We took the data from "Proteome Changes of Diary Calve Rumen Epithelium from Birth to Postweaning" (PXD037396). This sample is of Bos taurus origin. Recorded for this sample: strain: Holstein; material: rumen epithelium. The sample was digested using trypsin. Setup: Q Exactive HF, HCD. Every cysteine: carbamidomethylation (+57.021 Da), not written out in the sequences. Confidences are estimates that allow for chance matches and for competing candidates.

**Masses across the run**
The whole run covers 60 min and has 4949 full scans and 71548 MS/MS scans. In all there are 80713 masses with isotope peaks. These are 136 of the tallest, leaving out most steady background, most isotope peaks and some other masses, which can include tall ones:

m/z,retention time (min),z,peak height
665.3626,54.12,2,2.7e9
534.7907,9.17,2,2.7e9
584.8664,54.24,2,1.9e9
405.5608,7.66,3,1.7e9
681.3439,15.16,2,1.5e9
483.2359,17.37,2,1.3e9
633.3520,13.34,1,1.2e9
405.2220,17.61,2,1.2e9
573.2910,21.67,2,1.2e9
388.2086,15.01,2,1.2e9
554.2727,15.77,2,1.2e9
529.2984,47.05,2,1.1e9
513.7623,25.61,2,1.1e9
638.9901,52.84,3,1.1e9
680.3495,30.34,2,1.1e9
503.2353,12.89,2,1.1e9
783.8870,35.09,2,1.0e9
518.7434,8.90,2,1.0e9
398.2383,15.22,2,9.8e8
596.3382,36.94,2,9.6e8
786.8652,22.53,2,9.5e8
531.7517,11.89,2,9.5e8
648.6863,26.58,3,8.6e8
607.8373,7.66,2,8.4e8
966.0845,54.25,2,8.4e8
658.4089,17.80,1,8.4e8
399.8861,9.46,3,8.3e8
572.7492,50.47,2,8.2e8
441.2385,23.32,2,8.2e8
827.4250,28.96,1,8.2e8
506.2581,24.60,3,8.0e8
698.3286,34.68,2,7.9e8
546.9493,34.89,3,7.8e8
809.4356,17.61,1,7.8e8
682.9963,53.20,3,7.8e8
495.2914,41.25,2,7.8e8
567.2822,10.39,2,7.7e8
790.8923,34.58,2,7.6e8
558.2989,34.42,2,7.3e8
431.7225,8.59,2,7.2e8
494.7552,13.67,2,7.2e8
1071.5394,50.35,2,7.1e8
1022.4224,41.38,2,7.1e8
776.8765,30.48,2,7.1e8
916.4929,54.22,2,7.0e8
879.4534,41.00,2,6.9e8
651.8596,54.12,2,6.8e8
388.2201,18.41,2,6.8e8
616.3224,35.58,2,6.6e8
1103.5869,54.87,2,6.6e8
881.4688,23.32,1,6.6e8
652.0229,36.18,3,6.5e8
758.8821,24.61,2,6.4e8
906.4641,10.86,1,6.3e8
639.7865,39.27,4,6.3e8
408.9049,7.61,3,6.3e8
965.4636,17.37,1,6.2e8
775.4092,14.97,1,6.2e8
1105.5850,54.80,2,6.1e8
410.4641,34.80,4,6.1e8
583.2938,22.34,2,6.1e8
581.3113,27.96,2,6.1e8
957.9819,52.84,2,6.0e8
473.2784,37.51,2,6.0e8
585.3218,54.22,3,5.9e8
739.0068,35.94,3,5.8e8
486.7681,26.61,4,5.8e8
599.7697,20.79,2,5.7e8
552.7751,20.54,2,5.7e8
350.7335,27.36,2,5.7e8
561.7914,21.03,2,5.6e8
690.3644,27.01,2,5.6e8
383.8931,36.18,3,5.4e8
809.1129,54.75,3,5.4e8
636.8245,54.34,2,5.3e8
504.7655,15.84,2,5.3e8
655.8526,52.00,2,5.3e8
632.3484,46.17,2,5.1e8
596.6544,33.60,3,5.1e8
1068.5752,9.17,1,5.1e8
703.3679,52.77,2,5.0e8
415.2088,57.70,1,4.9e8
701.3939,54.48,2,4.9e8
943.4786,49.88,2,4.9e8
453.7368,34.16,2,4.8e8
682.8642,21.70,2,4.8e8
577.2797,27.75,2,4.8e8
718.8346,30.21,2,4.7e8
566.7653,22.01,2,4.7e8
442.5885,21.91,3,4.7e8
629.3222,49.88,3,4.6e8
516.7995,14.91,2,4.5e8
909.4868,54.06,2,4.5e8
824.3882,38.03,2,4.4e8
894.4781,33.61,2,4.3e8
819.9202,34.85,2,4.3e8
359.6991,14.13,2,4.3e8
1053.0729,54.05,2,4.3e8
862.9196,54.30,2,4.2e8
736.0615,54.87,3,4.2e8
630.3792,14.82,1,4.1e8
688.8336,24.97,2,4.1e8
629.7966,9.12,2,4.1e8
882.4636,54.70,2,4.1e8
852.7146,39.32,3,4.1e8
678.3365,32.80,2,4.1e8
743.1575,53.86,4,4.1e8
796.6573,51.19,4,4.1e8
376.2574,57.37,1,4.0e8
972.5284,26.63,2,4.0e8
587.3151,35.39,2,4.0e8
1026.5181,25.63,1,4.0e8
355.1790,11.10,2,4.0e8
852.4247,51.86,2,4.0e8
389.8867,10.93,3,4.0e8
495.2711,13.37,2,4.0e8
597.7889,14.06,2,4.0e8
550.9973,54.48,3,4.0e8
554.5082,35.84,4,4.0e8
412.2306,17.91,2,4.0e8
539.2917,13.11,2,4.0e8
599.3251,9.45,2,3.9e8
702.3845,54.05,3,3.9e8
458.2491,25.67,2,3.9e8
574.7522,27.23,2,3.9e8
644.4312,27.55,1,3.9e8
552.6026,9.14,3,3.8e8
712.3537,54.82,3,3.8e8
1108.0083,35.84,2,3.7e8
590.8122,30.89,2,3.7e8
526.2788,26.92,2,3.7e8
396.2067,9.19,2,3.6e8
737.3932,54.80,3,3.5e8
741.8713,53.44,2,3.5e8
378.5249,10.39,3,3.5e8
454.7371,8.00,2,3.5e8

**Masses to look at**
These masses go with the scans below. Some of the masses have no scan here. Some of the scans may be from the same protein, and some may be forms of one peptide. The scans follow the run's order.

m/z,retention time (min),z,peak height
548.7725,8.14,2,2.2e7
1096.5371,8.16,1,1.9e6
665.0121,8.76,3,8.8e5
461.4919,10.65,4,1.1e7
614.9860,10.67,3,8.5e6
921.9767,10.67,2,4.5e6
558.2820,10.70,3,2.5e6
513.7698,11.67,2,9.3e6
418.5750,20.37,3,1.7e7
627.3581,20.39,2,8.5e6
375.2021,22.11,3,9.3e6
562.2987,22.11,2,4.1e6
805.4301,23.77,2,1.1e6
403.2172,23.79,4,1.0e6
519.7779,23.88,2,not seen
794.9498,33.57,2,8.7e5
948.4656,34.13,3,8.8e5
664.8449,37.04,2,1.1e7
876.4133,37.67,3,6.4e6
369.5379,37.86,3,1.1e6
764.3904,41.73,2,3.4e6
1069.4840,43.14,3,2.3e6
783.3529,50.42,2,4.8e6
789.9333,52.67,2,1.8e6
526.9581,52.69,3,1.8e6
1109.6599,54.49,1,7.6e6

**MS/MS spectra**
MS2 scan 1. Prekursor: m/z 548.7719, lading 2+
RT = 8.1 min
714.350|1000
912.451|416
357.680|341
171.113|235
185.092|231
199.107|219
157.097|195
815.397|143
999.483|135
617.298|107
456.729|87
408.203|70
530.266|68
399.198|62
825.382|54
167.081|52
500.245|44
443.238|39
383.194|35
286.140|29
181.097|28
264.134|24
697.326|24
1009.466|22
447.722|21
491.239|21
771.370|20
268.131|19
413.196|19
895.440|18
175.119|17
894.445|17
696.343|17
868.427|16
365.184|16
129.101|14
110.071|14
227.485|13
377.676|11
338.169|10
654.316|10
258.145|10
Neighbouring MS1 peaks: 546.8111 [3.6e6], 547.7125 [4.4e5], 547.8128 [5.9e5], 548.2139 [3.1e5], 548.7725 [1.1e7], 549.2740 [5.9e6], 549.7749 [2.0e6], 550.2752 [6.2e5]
Candidates:
- PSPTPSSGGGPR [firm, 99%]
Protein: Protein-glutamine gamma-glutamyltransferase K (TGM1, F1MBB7)
Fragment assignments:
714.350|1000 y8
912.451|416 y10
357.680|341 y8²⁺
171.113|235 internal-PT-CO
185.092|231 b2
199.107|219 internal-PT
157.097|195 a2
815.397|143 y9
999.483|135 y11
617.298|107 y7
456.729|87 y10²⁺
408.203|70 y9²⁺
530.266|68 y6
399.198|62 y9-H2O²⁺
825.382|54 ?
167.081|52 b2-H2O
500.245|44 y11²⁺
443.238|39 y5
383.194|35 b4
286.140|29 internal-SPT
181.097|28 internal-PT-H2O
264.134|24 b3-H2O
697.326|24 y8-NH3
1009.466|22 ?
447.722|21 y10-H2O²⁺
491.239|21 y11-H2O²⁺
771.370|20 ?
268.131|19 internal-SPT-H2O
413.196|19 ?
895.440|18 y10-H2O 13C
175.119|17 y1
894.445|17 y10-H2O
696.343|17 y8-H2O
868.427|16 ?
365.184|16 b4-H2O
129.101|14 ?
110.071|14 ?
227.485|13 ?
377.676|11 ?
338.169|10 ?
654.316|10 b7
258.145|10 ?

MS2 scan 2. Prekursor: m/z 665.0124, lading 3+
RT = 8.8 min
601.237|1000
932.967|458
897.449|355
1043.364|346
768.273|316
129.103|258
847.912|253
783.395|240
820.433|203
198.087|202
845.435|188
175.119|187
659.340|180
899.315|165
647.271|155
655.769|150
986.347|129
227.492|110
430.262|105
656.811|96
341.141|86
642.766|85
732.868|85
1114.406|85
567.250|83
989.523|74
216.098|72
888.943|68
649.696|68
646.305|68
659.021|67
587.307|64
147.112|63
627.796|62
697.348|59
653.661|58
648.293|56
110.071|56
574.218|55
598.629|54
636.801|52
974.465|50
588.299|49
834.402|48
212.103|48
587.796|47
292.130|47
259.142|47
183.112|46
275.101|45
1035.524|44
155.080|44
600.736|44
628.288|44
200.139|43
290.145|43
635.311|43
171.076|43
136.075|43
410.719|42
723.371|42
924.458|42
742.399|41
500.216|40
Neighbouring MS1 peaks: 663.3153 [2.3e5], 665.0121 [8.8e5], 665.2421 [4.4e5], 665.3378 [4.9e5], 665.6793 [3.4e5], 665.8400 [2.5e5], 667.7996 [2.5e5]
Candidates: unidentified

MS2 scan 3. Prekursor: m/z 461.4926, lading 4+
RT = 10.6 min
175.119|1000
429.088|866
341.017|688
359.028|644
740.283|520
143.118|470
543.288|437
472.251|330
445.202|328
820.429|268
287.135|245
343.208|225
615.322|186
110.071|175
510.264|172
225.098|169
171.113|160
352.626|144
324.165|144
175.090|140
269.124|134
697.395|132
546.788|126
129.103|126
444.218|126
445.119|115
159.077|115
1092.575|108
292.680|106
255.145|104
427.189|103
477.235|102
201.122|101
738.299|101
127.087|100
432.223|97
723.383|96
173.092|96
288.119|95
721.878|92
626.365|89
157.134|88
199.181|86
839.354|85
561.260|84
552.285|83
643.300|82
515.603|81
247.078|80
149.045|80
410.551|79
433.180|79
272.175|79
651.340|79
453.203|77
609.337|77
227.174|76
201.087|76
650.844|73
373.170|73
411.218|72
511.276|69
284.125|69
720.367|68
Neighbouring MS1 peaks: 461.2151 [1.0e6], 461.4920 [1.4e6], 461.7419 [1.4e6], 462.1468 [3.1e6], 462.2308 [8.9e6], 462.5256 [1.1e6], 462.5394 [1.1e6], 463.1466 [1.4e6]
Candidates:
- AVETAAAHGSKPNVYATR [firm, 99%]
Protein: Protein-glutamine gamma-glutamyltransferase K (TGM1, F1MBB7)
Fragment assignments:
175.119|1000 y1
429.088|866 ?
341.017|688 ?
359.028|644 ?
740.283|520 ?
143.118|470 a2
543.288|437 b6
472.251|330 ?
445.202|328 ?
820.429|268 y7
287.135|245 ?
343.208|225 ?
615.322|186 y11²⁺
110.071|175 immonium H
510.264|172 y4
225.098|169 ?
171.113|160 b2
352.626|144 ?
324.165|144 ?
175.090|140 ?
269.124|134 ?
697.395|132 ?
546.788|126 y10²⁺
129.103|126 ?
444.218|126 ?
445.119|115 ?
159.077|115 ?
1092.575|108 y10
292.680|106 ?
255.145|104 ?
427.189|103 ?
477.235|102 ?
201.122|101 ?
738.299|101 ?
127.087|100 ?
432.223|97 ?
723.383|96 y6
173.092|96 ?
288.119|95 ?
721.878|92 y14²⁺
626.365|89 ?
157.134|88 ?
199.181|86 ?
839.354|85 ?
561.260|84 ?
552.285|83 b12-NH3²⁺
643.300|82 ?
515.603|81 ?
247.078|80 ?
149.045|80 ?
410.551|79 y11³⁺
433.180|79 ?
272.175|79 ?
651.340|79 y12²⁺ 13C
453.203|77 ?
609.337|77 y5
227.174|76 ?
201.087|76 ?
650.844|73 y12²⁺
373.170|73 internal-ETAA
411.218|72 ?
511.276|69 ?
284.125|69 ?
720.367|68 ?

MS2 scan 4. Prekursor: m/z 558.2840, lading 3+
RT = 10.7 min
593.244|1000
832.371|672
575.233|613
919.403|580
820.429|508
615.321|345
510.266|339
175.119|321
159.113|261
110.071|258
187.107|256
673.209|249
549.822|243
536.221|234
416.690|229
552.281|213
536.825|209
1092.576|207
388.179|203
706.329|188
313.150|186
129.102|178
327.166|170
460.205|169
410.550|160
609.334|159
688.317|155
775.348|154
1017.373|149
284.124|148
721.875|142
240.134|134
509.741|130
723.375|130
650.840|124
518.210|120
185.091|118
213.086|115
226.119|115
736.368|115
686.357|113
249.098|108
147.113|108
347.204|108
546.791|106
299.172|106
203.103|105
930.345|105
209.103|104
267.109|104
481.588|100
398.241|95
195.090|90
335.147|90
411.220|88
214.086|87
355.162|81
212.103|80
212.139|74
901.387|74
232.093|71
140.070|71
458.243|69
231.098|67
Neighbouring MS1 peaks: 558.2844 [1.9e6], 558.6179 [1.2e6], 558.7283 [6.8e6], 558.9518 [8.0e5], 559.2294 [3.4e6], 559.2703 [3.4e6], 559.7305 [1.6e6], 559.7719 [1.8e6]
Compared with scan 3, the neutral mass is about 170.11 Da lighter. Recurring here: that scan's y5, y6, y7, y10, y10²⁺, y11²⁺, y12²⁺ and y14²⁺.
Candidates:
- ETAAAHGSKPNVYATR [firm, 99%]
Protein: Protein-glutamine gamma-glutamyltransferase K (TGM1, F1MBB7)
Fragment assignments:
593.244|1000 ?
832.371|672 ?
575.233|613 ?
919.403|580 ?
820.429|508 y7
615.321|345 y11²⁺
510.266|339 y4
175.119|321 y1
159.113|261 ?
110.071|258 immonium H
187.107|256 ?
673.209|249 ?
549.822|243 ?
536.221|234 ?
416.690|229 ?
552.281|213 p-H2O³⁺
536.825|209 ?
1092.576|207 y10
388.179|203 ?
706.329|188 ?
313.150|186 ?
129.102|178 ?
327.166|170 ?
460.205|169 ?
410.550|160 ?
609.334|159 y5
688.317|155 ?
775.348|154 ?
1017.373|149 ?
284.124|148 b3-H2O
721.875|142 y14²⁺
240.134|134 ?
509.741|130 ?
723.375|130 y6
650.840|124 y12²⁺
518.210|120 ?
185.091|118 ?
213.086|115 b2-H2O
226.119|115 ?
736.368|115 ?
686.357|113 y13²⁺
249.098|108 ?
147.113|108 ?
347.204|108 y3
546.791|106 y10²⁺
299.172|106 ?
203.103|105 a2
930.345|105 ?
209.103|104 ?
267.109|104 ?
481.588|100 y14³⁺
398.241|95 ?
195.090|90 ?
335.147|90 ?
411.220|88 ?
214.086|87 ?
355.162|81 b4-H2O
212.103|80 ?
212.139|74 ?
901.387|74 ?
232.093|71 ?
140.070|71 ?
458.243|69 ?
231.098|67 b2

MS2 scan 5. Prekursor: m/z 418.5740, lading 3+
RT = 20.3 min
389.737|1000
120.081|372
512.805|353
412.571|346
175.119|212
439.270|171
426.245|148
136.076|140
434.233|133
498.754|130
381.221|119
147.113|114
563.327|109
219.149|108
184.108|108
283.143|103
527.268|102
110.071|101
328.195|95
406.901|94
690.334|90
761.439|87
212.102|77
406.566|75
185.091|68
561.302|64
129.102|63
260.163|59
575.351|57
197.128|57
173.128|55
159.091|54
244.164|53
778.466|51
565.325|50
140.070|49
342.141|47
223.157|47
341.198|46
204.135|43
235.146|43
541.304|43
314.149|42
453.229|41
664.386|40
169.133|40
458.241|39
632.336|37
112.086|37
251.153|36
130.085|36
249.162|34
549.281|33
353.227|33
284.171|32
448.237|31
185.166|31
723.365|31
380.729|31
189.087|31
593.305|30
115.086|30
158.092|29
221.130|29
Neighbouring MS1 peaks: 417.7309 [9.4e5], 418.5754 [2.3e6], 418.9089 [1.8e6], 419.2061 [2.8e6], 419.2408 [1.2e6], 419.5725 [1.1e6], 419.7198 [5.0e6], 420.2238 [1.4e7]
Candidates:
- QTFVPVRPGPR [firm, 99%]
Protein: Protein-glutamine gamma-glutamyltransferase K (TGM1, F1MBB7)
Fragment assignments:
389.737|1000 y7²⁺
120.081|372 immonium F
512.805|353 y9²⁺
412.571|346 p-H2O³⁺
175.119|212 y1
439.270|171 y8²⁺
426.245|148 y4
136.076|140 ?
434.233|133 ?
498.754|130 ?
381.221|119 y7-NH3²⁺
147.113|114 ?
563.327|109 y10²⁺
219.149|108 ?
184.108|108 ?
283.143|103 ?
527.268|102 ?
110.071|101 ?
328.195|95 ?
406.901|94 ?
690.334|90 ?
761.439|87 y7-NH3
212.102|77 b2-H2O
406.566|75 ?
185.091|68 ?
561.302|64 ?
129.102|63 ?
260.163|59 ?
575.351|57 ?
197.128|57 internal-VP
173.128|55 ?
159.091|54 ?
244.164|53 ?
778.466|51 y7
565.325|50 y5-NH3
140.070|49 ?
342.141|47 ?
223.157|47 ?
341.198|46 ?
204.135|43 ?
235.146|43 ?
541.304|43 ?
314.149|42 ?
453.229|41 ?
664.386|40 y6-NH3
169.133|40 internal-VP-CO
458.241|39 b4-H2O
632.336|37 ?
112.086|37 immonium R-NH3
251.153|36 ?
130.085|36 ?
249.162|34 ?
549.281|33 ?
353.227|33 internal-PVR
284.171|32 ?
448.237|31 ?
185.166|31 ?
723.365|31 ?
380.729|31 ?
189.087|31 ?
593.305|30 ?
115.086|30 ?
158.092|29 y1-NH3
221.130|29 ?

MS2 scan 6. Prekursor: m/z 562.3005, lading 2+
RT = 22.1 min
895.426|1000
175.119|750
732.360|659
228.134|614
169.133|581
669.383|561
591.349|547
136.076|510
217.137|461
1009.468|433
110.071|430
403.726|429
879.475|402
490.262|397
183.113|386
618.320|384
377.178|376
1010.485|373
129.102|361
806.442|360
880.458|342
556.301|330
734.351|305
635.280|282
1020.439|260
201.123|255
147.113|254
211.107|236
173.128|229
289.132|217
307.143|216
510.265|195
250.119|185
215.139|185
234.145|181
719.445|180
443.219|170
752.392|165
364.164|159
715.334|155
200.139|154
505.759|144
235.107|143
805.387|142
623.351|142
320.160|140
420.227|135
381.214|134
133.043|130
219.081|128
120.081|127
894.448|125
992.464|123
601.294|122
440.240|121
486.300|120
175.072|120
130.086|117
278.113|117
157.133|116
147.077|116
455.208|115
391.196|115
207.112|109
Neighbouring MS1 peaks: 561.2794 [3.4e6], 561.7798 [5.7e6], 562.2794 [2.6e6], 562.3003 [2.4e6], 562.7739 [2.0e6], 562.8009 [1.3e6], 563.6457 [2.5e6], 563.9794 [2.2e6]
Candidates:
- MSVHLIHMR [good, 95%]
- LMCKPIFSK [speculative, 5%]
The evidence is split between these peptides.
Protein: HIG1 hypoxia inducible domain family member 1A (LOC101907084, G3X833)
Fragment assignments, assuming the first:
895.426|1000 ?
175.119|750 y1
732.360|659 ?
228.134|614 ?
169.133|581 ?
669.383|561 y5
591.349|547 ?
136.076|510 ?
217.137|461 ?
1009.468|433 ?
110.071|430 immonium H
403.726|429 y6²⁺
879.475|402 ?
490.262|397 ?
183.113|386 ?
618.320|384 ?
377.178|376 ?
1010.485|373 ?
129.102|361 ?
806.442|360 y6
880.458|342 ?
556.301|330 y4
734.351|305 ?
635.280|282 ?
1020.439|260 ?
201.123|255 ?
147.113|254 ?
211.107|236 ?
173.128|229 ?
289.132|217 y2-NH3
307.143|216 ?
510.265|195 ?
250.119|185 ?
215.139|185 ?
234.145|181 ?
719.445|180 ?
443.219|170 y3
752.392|165 ?
364.164|159 ?
715.334|155 ?
200.139|154 ?
505.759|144 ?
235.107|143 ?
805.387|142 ?
623.351|142 ?
320.160|140 ?
420.227|135 ?
381.214|134 ?
133.043|130 ?
219.081|128 b2
120.081|127 ?
894.448|125 ?
992.464|123 ?
601.294|122 ?
440.240|121 ?
486.300|120 ?
175.072|120 ?
130.086|117 ?
278.113|117 ?
157.133|116 ?
147.077|116 ?
455.208|115 b4
391.196|115 ?
207.112|109 ?
Probably mixed in: LNYNQLSDR (2+), giving b2 228.134, y3 377.178, b3 391.196, y4 490.262, y5 618.320, y6 732.360, y7 895.426, y8 1009.468

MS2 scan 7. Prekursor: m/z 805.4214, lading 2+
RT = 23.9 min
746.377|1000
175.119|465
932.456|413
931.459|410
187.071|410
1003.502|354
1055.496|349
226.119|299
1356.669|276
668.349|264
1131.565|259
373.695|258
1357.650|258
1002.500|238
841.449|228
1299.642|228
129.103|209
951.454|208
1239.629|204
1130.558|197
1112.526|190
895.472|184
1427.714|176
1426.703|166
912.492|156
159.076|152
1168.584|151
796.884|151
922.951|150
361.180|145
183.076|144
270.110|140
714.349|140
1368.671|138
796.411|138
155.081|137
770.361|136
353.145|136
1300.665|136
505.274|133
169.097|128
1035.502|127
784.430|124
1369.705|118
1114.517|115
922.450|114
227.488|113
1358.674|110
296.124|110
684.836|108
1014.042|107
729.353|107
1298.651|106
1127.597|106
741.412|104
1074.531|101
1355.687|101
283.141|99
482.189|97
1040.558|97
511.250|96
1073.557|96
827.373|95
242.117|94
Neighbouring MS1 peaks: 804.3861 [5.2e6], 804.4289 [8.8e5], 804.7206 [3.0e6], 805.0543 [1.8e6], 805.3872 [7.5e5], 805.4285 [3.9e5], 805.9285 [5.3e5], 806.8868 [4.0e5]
Candidates:
- KLEALCNIHENIR [firm, 99%]
Protein: Coatomer subunit alpha (COPA, Q27954)
Fragment assignments:
746.377|1000 ?
175.119|465 y1
932.456|413 ?
931.459|410 ?
187.071|410 ?
1003.502|354 ?
1055.496|349 y8
226.119|299 ?
1356.669|276 ?
668.349|264 y5
1131.565|259 ?
373.695|258 ?
1357.650|258 ?
1002.500|238 ?
841.449|228 ?
1299.642|228 ?
129.103|209 ?
951.454|208 ?
1239.629|204 y10
1130.558|197 ?
1112.526|190 ?
895.472|184 y7
1427.714|176 ?
1426.703|166 ?
912.492|156 ?
159.076|152 ?
1168.584|151 y9
796.884|151 ?
922.951|150 ?
361.180|145 ?
183.076|144 ?
270.110|140 ?
714.349|140 ?
1368.671|138 y11
796.411|138 p-H2O²⁺
155.081|137 ?
770.361|136 ?
353.145|136 ?
1300.665|136 ?
505.274|133 ?
169.097|128 ?
1035.502|127 ?
784.430|124 ?
1369.705|118 ?
1114.517|115 ?
922.450|114 ?
227.488|113 ?
1358.674|110 ?
296.124|110 ?
684.836|108 y11²⁺
1014.042|107 ?
729.353|107 ?
1298.651|106 ?
1127.597|106 ?
741.412|104 ?
1074.531|101 ?
1355.687|101 ?
283.141|99 ?
482.189|97 ?
1040.558|97 ?
511.250|96 ?
1073.557|96 ?
827.373|95 ?
242.117|94 ?

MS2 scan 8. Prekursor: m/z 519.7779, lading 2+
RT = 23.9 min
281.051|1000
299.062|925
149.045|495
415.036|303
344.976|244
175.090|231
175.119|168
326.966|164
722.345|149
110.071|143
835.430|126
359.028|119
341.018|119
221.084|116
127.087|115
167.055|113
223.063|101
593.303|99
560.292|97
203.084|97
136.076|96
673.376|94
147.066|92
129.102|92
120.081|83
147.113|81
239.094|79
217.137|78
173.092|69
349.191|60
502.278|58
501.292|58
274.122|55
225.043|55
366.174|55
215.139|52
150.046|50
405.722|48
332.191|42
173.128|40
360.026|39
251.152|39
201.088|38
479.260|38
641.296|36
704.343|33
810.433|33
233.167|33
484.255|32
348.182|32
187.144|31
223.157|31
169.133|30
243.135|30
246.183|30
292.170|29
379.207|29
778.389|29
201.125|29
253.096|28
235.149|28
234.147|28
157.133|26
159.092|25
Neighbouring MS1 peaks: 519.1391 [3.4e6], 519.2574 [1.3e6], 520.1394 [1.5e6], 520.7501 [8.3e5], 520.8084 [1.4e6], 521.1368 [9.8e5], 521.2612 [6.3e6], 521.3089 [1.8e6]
Candidates:
- LDHLQWAR [good, 90%]
Protein: Polypyrimidine tract-binding protein 3 (LOC534155, A0AAA9T1Y3)
Fragment assignments:
281.051|1000 ?
299.062|925 ?
149.045|495 ?
415.036|303 ?
344.976|244 ?
175.090|231 ?
175.119|168 y1
326.966|164 ?
722.345|149 ?
110.071|143 immonium H
835.430|126 ?
359.028|119 ?
341.018|119 ?
221.084|116 ?
127.087|115 ?
167.055|113 ?
223.063|101 ?
593.303|99 ?
560.292|97 y4
203.084|97 ?
136.076|96 ?
673.376|94 y5
147.066|92 ?
129.102|92 ?
120.081|83 ?
147.113|81 ?
239.094|79 ?
217.137|78 ?
173.092|69 ?
349.191|60 ?
502.278|58 ?
501.292|58 ?
274.122|55 ?
225.043|55 ?
366.174|55 b3
215.139|52 ?
150.046|50 ?
405.722|48 y6²⁺
332.191|42 ?
173.128|40 ?
360.026|39 ?
251.152|39 ?
201.088|38 ?
479.260|38 b4
641.296|36 ?
704.343|33 ?
810.433|33 y6
233.167|33 ?
484.255|32 ?
348.182|32 ?
187.144|31 ?
223.157|31 ?
169.133|30 ?
243.135|30 ?
246.183|30 ?
292.170|29 ?
379.207|29 ?
778.389|29 ?
201.125|29 a2
253.096|28 ?
235.149|28 ?
234.147|28 ?
157.133|26 ?
159.092|25 immonium W
Probably mixed in: AMIENFNAK (2+), giving y1 147.113, b2 203.084, y3 332.191, y5 593.303, y6 722.345, y7 835.430

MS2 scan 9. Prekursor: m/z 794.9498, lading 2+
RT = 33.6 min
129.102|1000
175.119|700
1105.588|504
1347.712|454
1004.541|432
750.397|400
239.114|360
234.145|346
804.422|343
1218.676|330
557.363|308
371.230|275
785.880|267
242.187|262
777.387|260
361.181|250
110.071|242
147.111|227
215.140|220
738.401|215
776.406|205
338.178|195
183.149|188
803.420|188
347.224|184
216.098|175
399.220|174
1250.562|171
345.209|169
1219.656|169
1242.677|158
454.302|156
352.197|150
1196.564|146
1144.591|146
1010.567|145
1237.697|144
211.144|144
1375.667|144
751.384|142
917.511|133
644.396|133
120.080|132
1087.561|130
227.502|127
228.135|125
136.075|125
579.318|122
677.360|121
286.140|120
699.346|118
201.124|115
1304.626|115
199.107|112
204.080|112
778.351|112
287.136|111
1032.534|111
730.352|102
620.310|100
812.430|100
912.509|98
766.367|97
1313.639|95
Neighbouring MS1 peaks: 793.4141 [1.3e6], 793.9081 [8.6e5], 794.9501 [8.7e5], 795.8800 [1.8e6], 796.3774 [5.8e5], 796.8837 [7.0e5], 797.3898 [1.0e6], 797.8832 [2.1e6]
Candidates:
- IKELTSICSPIISK [firm, 99%]
Protein: Heat shock 70 kDa protein 4 (HSPA4, E1BBY7)
Fragment assignments:
129.102|1000 y1-H2O
175.119|700 ?
1105.588|504 y10
1347.712|454 y12
1004.541|432 y9
750.397|400 ?
239.114|360 ?
234.145|346 y2
804.422|343 y7
1218.676|330 y11
557.363|308 y5
371.230|275 b3
785.880|267 ?
242.187|262 b2
777.387|260 ?
361.181|250 ?
110.071|242 ?
147.111|227 y1
215.140|220 ?
738.401|215 y13²⁺
776.406|205 ?
338.178|195 ?
183.149|188 ?
803.420|188 ?
347.224|184 y3
216.098|175 ?
399.220|174 ?
1250.562|171 ?
345.209|169 ?
1219.656|169 ?
1242.677|158 b11
454.302|156 ?
352.197|150 ?
1196.564|146 ?
1144.591|146 ?
1010.567|145 ?
1237.697|144 ?
211.144|144 ?
1375.667|144 ?
751.384|142 ?
917.511|133 y8
644.396|133 y6
120.080|132 ?
1087.561|130 y10-H2O
227.502|127 ?
228.135|125 ?
136.075|125 ?
579.318|122 ?
677.360|121 ?
286.140|120 ?
699.346|118 ?
201.124|115 ?
1304.626|115 ?
199.107|112 ?
204.080|112 ?
778.351|112 ?
287.136|111 ?
1032.534|111 b9
730.352|102 ?
620.310|100 ?
812.430|100 ?
912.509|98 ?
766.367|97 ?
1313.639|95 ?

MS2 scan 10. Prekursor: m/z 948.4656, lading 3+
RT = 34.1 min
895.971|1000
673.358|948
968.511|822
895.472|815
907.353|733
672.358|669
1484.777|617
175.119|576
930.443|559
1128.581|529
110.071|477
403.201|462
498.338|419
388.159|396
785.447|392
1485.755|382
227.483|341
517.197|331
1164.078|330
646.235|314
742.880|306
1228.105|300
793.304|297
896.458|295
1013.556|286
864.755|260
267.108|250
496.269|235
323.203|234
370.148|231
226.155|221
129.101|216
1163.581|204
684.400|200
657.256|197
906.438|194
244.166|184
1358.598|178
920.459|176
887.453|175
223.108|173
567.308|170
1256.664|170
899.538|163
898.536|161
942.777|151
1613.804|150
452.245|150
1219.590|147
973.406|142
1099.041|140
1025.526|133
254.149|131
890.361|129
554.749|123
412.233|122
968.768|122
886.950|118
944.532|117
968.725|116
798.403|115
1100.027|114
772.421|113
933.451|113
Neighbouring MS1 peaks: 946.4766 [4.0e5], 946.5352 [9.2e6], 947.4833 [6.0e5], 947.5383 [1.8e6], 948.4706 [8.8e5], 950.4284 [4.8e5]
Candidates: unknown

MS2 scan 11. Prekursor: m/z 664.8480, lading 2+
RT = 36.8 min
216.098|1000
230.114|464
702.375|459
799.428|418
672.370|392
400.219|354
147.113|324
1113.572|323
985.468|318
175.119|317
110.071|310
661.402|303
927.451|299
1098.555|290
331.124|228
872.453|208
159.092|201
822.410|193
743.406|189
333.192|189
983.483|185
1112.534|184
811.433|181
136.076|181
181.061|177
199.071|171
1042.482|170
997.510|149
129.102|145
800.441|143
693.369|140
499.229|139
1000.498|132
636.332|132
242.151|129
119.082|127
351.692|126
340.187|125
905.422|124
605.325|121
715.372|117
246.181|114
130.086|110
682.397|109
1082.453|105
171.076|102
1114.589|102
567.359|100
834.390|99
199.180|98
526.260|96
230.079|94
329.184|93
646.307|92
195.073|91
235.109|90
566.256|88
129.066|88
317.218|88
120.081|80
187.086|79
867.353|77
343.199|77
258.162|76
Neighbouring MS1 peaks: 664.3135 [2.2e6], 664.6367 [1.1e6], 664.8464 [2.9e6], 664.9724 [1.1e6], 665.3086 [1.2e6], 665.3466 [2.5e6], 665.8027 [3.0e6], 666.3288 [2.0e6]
Candidates:
- SQLQEAPLEWK [firm, 99%]
Protein: Fibrinogen alpha chain (FGA, P02672)
Fragment assignments:
216.098|1000 b2
230.114|464 ?
702.375|459 ?
799.428|418 ?
672.370|392 y5
400.219|354 ?
147.113|324 y1
1113.572|323 y9
985.468|318 ?
175.119|317 ?
110.071|310 ?
661.402|303 ?
927.451|299 ?
1098.555|290 ?
331.124|228 ?
872.453|208 y7
159.092|201 immonium W
822.410|193 ?
743.406|189 y6
333.192|189 y2
983.483|185 y8-NH3
1112.534|184 ?
811.433|181 ?
136.076|181 ?
181.061|177 ?
199.071|171 b2-NH3
1042.482|170 ?
997.510|149 ?
129.102|145 y1-H2O
800.441|143 ?
693.369|140 ?
499.229|139 ?
1000.498|132 y8
636.332|132 ?
242.151|129 ?
119.082|127 ?
351.692|126 ?
340.187|125 internal-PLE
905.422|124 ?
605.325|121 ?
715.372|117 ?
246.181|114 ?
130.086|110 y1-NH3
682.397|109 ?
1082.453|105 ?
171.076|102 ?
1114.589|102 ?
567.359|100 ?
834.390|99 ?
199.180|98 ?
526.260|96 ?
230.079|94 ?
329.184|93 b3
646.307|92 ?
195.073|91 ?
235.109|90 ?
566.256|88 ?
129.066|88 ?
317.218|88 ?
120.081|80 ?
187.086|79 ?
867.353|77 ?
343.199|77 ?
258.162|76 ?

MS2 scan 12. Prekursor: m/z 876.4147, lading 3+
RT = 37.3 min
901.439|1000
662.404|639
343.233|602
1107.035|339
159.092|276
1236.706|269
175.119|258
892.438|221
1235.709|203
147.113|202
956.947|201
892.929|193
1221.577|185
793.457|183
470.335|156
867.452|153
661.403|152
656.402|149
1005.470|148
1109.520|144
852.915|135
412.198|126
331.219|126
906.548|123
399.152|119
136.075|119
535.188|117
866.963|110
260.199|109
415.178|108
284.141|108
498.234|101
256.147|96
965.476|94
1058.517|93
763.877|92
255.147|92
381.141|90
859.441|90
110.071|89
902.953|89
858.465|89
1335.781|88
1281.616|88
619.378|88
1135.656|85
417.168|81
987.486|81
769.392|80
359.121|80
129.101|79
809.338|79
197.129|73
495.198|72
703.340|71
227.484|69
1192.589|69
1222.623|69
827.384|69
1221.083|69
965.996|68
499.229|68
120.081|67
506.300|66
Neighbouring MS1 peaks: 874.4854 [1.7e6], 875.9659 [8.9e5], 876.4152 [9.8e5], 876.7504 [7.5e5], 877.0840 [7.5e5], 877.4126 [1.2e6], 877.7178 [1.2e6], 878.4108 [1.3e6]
Candidates:
- WGGNPWQPPTTPSPEPEPEPDRR [firm, 99%]
Protein: Protein-glutamine gamma-glutamyltransferase K (TGM1, F1MBB7)
Fragment assignments:
901.439|1000 y16²⁺
662.404|639 ?
343.233|602 ?
1107.035|339 y19²⁺
159.092|276 immonium W
1236.706|269 ?
175.119|258 y1
892.438|221 y16-H2O²⁺
1235.709|203 ?
147.113|202 ?
956.947|201 y17-NH3²⁺
892.929|193 y16-NH3²⁺
1221.577|185 y10
793.457|183 ?
470.335|156 ?
867.452|153 ?
661.403|152 ?
656.402|149 ?
1005.470|148 ?
1109.520|144 ?
852.915|135 y15²⁺
412.198|126 internal-PWQ
331.219|126 y2
906.548|123 ?
399.152|119 ?
136.075|119 ?
535.188|117 ?
866.963|110 ?
260.199|109 ?
415.178|108 b4
284.141|108 ?
498.234|101 internal-EPDR
256.147|96 ?
965.476|94 y17²⁺
1058.517|93 y18²⁺
763.877|92 ?
255.147|92 ?
381.141|90 ?
859.441|90 ?
110.071|89 ?
902.953|89 ?
858.465|89 ?
1335.781|88 ?
1281.616|88 ?
619.378|88 ?
1135.656|85 ?
417.168|81 ?
987.486|81 ?
769.392|80 y6
359.121|80 ?
129.101|79 ?
809.338|79 b7-NH3
197.129|73 ?
495.198|72 b5-NH3
703.340|71 y12²⁺
227.484|69 ?
1192.589|69 y21²⁺
1222.623|69 ?
827.384|69 ?
1221.083|69 y22²⁺
965.996|68 ?
499.229|68 ?
120.081|67 ?
506.300|66 ?
Probably mixed in: EGETVTEVIHGEPIIK (2+), giving y1 147.113, y2 260.199, y4 470.335, y6 656.402, y7 793.457, y8 906.548, y11 1235.709

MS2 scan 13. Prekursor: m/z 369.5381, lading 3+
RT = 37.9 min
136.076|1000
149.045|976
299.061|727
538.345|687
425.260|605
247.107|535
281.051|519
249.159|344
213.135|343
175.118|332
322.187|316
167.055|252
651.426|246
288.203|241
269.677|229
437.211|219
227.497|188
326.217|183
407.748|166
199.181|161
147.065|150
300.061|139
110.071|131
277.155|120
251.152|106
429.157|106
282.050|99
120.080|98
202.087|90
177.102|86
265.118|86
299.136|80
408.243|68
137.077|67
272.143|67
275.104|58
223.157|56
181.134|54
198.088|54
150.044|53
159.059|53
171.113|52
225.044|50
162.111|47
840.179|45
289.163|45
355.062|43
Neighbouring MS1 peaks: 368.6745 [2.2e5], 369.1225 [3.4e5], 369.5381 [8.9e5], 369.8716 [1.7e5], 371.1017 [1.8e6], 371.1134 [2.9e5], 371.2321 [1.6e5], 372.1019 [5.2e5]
Candidates:
- EYYLLHLR [firm, 99%]
Protein: Polypyrimidine tract-binding protein 3 (LOC534155, A0AAA9T1Y3)
Fragment assignments:
136.076|1000 immonium Y
149.045|976 ?
299.061|727 ?
538.345|687 y4
425.260|605 y3
247.107|535 ?
281.051|519 ?
249.159|344 internal-YL-CO
213.135|343 y3²⁺
175.118|332 y1
322.187|316 ?
167.055|252 ?
651.426|246 y5
288.203|241 y2
269.677|229 y4²⁺
437.211|219 ?
227.497|188 ?
326.217|183 y5²⁺
407.748|166 y6²⁺
199.181|161 ?
147.065|150 ?
300.061|139 ?
110.071|131 immonium H
277.155|120 internal-YL
251.152|106 internal-LH
429.157|106 ?
282.050|99 ?
120.080|98 ?
202.087|90 ?
177.102|86 ?
265.118|86 a2
299.136|80 ?
408.243|68 ?
137.077|67 immonium Y 13C
272.143|67 ?
275.104|58 b2-H2O
223.157|56 internal-LH-CO
181.134|54 ?
198.088|54 ?
150.044|53 ?
159.059|53 ?
171.113|52 ?
225.044|50 ?
162.111|47 ?
840.179|45 ?
289.163|45 ?
355.062|43 ?

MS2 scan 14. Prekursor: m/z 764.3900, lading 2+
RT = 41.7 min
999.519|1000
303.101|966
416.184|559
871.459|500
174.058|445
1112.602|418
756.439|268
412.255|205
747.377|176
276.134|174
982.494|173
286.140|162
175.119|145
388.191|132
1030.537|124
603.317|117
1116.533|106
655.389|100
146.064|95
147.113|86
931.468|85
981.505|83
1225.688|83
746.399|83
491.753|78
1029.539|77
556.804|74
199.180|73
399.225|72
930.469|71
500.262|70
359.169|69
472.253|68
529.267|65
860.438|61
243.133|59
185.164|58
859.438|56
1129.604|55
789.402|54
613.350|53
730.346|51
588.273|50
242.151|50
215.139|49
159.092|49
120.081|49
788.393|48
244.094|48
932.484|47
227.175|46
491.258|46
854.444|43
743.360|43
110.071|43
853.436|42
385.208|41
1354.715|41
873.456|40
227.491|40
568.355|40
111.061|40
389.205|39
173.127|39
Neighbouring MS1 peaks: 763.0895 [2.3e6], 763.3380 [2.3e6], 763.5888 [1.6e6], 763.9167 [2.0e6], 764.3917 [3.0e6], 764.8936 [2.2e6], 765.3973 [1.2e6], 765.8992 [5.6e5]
Candidates:
- [Acetyl]-MELIQDTSRPPAK [firm, 99%]
Protein: Sulfotransferase 1A1 (SULT1A1, P50227)
Fragment assignments:
999.519|1000 y9
303.101|966 b2
416.184|559 b3
871.459|500 y8
174.058|445 b1
1112.602|418 y10
756.439|268 y7
412.255|205 y4
747.377|176 ?
276.134|174 ?
982.494|173 y9-NH3
286.140|162 ?
175.119|145 ?
388.191|132 a3
1030.537|124 ?
603.317|117 ?
1116.533|106 b9
655.389|100 y6
146.064|95 a1
147.113|86 y1
931.468|85 ?
981.505|83 y9-H2O
1225.688|83 y11
746.399|83 ?
491.753|78 y9-NH3²⁺
1029.539|77 ?
556.804|74 y10²⁺
199.180|73 internal-LI-CO
399.225|72 ?
930.469|71 ?
500.262|70 y9²⁺
359.169|69 ?
472.253|68 ?
529.267|65 b4
860.438|61 ?
243.133|59 internal-EL
185.164|58 ?
859.438|56 ?
1129.604|55 ?
789.402|54 ?
613.350|53 y11²⁺
730.346|51 ?
588.273|50 ?
242.151|50 internal-IQ
215.139|49 internal-EL-CO
159.092|49 ?
120.081|49 ?
788.393|48 ?
244.094|48 internal-QD
932.484|47 ?
227.175|46 internal-LI
491.258|46 y9-H2O²⁺
854.444|43 y8-NH3
743.360|43 ?
110.071|43 ?
853.436|42 ?
385.208|41 ?
1354.715|41 y12
873.456|40 ?
227.491|40 ?
568.355|40 y5
111.061|40 ?
389.205|39 ?
173.127|39 ?
Probably mixed in: GDILVVAAGQPEMVK (2+), giving b3 286.140, b4 399.225, y5 603.317, y7 788.393, y8 859.438, y9 930.469, y10 1029.539

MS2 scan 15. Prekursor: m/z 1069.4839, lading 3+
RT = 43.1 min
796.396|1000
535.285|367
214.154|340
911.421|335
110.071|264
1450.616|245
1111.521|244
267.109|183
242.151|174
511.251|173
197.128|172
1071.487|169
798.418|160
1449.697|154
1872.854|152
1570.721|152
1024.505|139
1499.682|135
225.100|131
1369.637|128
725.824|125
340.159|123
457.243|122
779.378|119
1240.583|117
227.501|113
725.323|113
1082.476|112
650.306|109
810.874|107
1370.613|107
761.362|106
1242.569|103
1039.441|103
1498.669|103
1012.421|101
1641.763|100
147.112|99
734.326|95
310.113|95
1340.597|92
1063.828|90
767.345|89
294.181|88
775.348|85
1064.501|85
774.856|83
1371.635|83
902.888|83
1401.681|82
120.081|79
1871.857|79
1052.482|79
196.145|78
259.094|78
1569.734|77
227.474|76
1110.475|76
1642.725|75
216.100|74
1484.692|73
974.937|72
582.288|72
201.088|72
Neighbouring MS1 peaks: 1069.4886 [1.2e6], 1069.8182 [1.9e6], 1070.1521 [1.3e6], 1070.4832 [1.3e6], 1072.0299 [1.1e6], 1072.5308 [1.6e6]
Candidates:
- QLSQAAASNHSAEDGVAAEEESLDPNQYFK [good, 90%]
Protein: Lysine--tRNA ligase (KARS1, F1MMK8)
Fragment assignments:
796.396|1000 y6
535.285|367 ?
214.154|340 a2
911.421|335 y7
110.071|264 immonium H
1450.616|245 b15-NH3
1111.521|244 y9
267.109|183 ?
242.151|174 b2
511.251|173 b5-NH3
197.128|172 ?
1071.487|169 ?
798.418|160 ?
1449.697|154 ?
1872.854|152 ?
1570.721|152 ?
1024.505|139 y8
1499.682|135 y12 13C
225.100|131 internal-HS
1369.637|128 y11
725.824|125 b15-NH3²⁺
340.159|123 internal-PNQ
457.243|122 b4
779.378|119 y6-NH3
1240.583|117 y10
227.501|113 ?
725.323|113 b15-H2O²⁺
1082.476|112 ?
650.306|109 ?
810.874|107 b17-NH3²⁺
1370.613|107 ?
761.362|106 ?
1242.569|103 ?
1039.441|103 b21-H2O²⁺
1498.669|103 y12
1012.421|101 ?
1641.763|100 ?
147.112|99 y1
734.326|95 b15²⁺
310.113|95 ?
1340.597|92 ?
1063.828|90 p-NH3³⁺
767.345|89 ?
294.181|88 y2
775.348|85 b16-NH3²⁺
1064.501|85 ?
774.856|83 b16-H2O²⁺
1371.635|83 ?
902.888|83 ?
1401.681|82 ?
120.081|79 immonium F
1871.857|79 ?
1052.482|79 ?
196.145|78 ?
259.094|78 internal-EE
1569.734|77 y13
227.474|76 ?
1110.475|76 ?
1642.725|75 ?
216.100|74 internal-SQ
1484.692|73 ?
974.937|72 b20-H2O²⁺
582.288|72 b6-NH3
201.088|72 internal-AE

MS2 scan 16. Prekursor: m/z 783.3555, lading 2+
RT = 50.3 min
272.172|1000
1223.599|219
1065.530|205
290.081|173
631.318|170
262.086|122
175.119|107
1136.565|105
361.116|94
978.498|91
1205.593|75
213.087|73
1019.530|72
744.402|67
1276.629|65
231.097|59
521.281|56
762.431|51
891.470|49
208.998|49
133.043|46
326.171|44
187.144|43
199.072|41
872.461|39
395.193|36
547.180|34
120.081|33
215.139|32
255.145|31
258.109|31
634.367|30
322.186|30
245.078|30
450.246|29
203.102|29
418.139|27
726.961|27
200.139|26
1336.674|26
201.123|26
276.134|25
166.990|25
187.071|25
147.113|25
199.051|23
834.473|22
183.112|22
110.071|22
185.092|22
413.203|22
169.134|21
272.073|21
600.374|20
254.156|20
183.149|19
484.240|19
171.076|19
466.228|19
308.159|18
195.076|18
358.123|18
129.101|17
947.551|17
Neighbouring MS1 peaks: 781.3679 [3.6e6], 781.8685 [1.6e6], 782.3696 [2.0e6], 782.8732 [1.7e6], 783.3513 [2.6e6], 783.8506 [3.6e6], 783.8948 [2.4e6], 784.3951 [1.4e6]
Candidates:
- CEAGEFQLPFDPR [firm, 99%]
Protein: Protein-glutamine gamma-glutamyltransferase K (TGM1, F1MBB7)
Fragment assignments:
272.172|1000 y2
1223.599|219 ?
1065.530|205 ?
290.081|173 b2
631.318|170 y5
262.086|122 a2
175.119|107 y1
1136.565|105 ?
361.116|94 b3
978.498|91 ?
1205.593|75 y10
213.087|73 internal-DP
1019.530|72 y8
744.402|67 y6
1276.629|65 y11
231.097|59 ?
521.281|56 ?
762.431|51 ?
891.470|49 ?
208.998|49 ?
133.043|46 a1
326.171|44 ?
187.144|43 ?
199.072|41 ?
872.461|39 y7
395.193|36 ?
547.180|34 b5
120.081|33 immonium F
215.139|32 ?
255.145|31 y2-NH3
258.109|31 internal-EAG
634.367|30 ?
322.186|30 ?
245.078|30 ?
450.246|29 ?
203.102|29 ?
418.139|27 b4
726.961|27 ?
200.139|26 ?
1336.674|26 ?
201.123|26 ?
276.134|25 internal-FQ
166.990|25 ?
187.071|25 internal-GE
147.113|25 ?
199.051|23 ?
834.473|22 ?
183.112|22 ?
110.071|22 ?
185.092|22 internal-DP-CO
413.203|22 ?
169.134|21 ?
272.073|21 b2-H2O
600.374|20 ?
254.156|20 ?
183.149|19 ?
484.240|19 ?
171.076|19 ?
466.228|19 ?
308.159|18 ?
195.076|18 ?
358.123|18 ?
129.101|17 ?
947.551|17 ?
Probably mixed in: ETISASSEQLAQFR (2+), giving b2 231.097, y2 322.186, y3 450.246, y4 521.281, y5 634.367, y7 891.470, y8 978.498, y9 1065.530, y10 1136.565, y11 1223.599, y12 1336.674

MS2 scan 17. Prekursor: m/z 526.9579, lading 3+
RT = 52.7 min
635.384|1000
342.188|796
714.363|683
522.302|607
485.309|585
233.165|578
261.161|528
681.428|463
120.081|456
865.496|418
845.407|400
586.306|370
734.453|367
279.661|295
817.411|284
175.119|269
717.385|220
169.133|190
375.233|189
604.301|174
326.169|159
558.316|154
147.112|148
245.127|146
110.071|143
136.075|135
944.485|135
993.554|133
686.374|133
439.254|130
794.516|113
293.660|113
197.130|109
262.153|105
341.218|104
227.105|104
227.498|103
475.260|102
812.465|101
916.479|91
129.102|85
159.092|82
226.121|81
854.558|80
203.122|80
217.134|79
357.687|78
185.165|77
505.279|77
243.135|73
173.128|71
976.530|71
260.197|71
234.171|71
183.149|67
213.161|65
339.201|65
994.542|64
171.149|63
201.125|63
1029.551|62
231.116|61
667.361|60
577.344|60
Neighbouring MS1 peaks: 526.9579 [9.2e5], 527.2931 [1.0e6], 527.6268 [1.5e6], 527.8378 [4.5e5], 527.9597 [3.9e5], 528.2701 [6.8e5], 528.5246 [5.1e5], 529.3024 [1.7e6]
Candidates:
- RGQPFQMVLFLSR [firm, 99%]
Protein: Protein-glutamine gamma-glutamyltransferase K (TGM1, F1MBB7)
Fragment assignments:
635.384|1000 y5
342.188|796 b3
714.363|683 b6
522.302|607 y4
485.309|585 ?
233.165|578 internal-LF-CO
261.161|528 internal-LF
681.428|463 ?
120.081|456 immonium F
865.496|418 y7
845.407|400 b7
586.306|370 b5
734.453|367 y6
279.661|295 ?
817.411|284 a7
175.119|269 y1
717.385|220 ?
169.133|190 ?
375.233|189 y3
604.301|174 ?
326.169|159 ?
558.316|154 a5
147.112|148 ?
245.127|146 y2-NH3
110.071|143 ?
136.075|135 ?
944.485|135 b8
993.554|133 y8
686.374|133 a6
439.254|130 ?
794.516|113 ?
293.660|113 b5²⁺
197.130|109 ?
262.153|105 y2
341.218|104 ?
227.105|104 ?
227.498|103 ?
475.260|102 ?
812.465|101 ?
916.479|91 a8
129.102|85 ?
159.092|82 ?
226.121|81 ?
854.558|80 ?
203.122|80 internal-MV-CO
217.134|79 ?
357.687|78 b6²⁺
185.165|77 internal-VL-CO
505.279|77 y4-NH3
243.135|73 ?
173.128|71 internal-LS-CO
976.530|71 y8-NH3
260.197|71 ?
234.171|71 ?
183.149|67 ?
213.161|65 internal-VL
339.201|65 ?
994.542|64 ?
171.149|63 ?
201.125|63 internal-LS
1029.551|62 ?
231.116|61 internal-MV
667.361|60 ?
577.344|60 ?

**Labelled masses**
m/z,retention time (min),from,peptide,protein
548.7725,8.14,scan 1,PSPTPSSGGGPR,TGM1
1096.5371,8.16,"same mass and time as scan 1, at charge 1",PSPTPSSGGGPR,TGM1
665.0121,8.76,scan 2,unknown,-
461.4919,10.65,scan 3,AVETAAAHGSKPNVYATR,TGM1
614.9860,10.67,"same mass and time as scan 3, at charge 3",AVETAAAHGSKPNVYATR,TGM1
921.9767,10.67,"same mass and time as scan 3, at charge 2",AVETAAAHGSKPNVYATR,TGM1
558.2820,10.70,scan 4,ETAAAHGSKPNVYATR,TGM1
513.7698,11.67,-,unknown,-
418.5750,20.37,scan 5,QTFVPVRPGPR,TGM1
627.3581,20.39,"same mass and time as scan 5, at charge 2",QTFVPVRPGPR,TGM1
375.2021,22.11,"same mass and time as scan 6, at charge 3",MSVHLIHMR,HIG1 hypoxia inducible domain family member 1A (G3X833)
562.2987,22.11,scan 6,MSVHLIHMR,HIG1 hypoxia inducible domain family member 1A (G3X833)
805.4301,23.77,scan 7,KLEALCNIHENIR,COPA
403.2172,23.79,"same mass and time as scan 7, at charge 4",KLEALCNIHENIR,COPA
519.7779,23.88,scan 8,LDHLQWAR,Polypyrimidine tract-binding protein 3 (A0AAA9T1Y3)
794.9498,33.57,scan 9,IKELTSICSPIISK,HSPA4
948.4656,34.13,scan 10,unknown,-
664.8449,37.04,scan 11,SQLQEAPLEWK,FGA
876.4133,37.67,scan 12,WGGNPWQPPTTPSPEPEPEPDRR,TGM1
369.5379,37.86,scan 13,EYYLLHLR,Polypyrimidine tract-binding protein 3 (A0AAA9T1Y3)
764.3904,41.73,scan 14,[Acetyl]-MELIQDTSRPPAK,SULT1A1
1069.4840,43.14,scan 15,QLSQAAASNHSAEDGVAAEEESLDPNQYFK,KARS1
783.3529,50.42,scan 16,CEAGEFQLPFDPR,TGM1
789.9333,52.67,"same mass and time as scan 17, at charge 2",RGQPFQMVLFLSR,TGM1
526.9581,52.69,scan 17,RGQPFQMVLFLSR,TGM1
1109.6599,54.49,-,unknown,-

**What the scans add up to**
- Scans 1, 3, 4, 5, 12, 16 and 17: 7 peptides of Protein-glutamine gamma-glutamyltransferase K (TGM1, F1MBB7). These scans cover residues 2-13, 19-41, 174-186, 259-271, 587-604 and 785-795 of its 847 residues.
- Scans 8 and 13: 2 peptides of Polypyrimidine tract-binding protein 3 (LOC534155, A0AAA9T1Y3). These scans cover residues 100-107 and 192-199 of its 853 residues.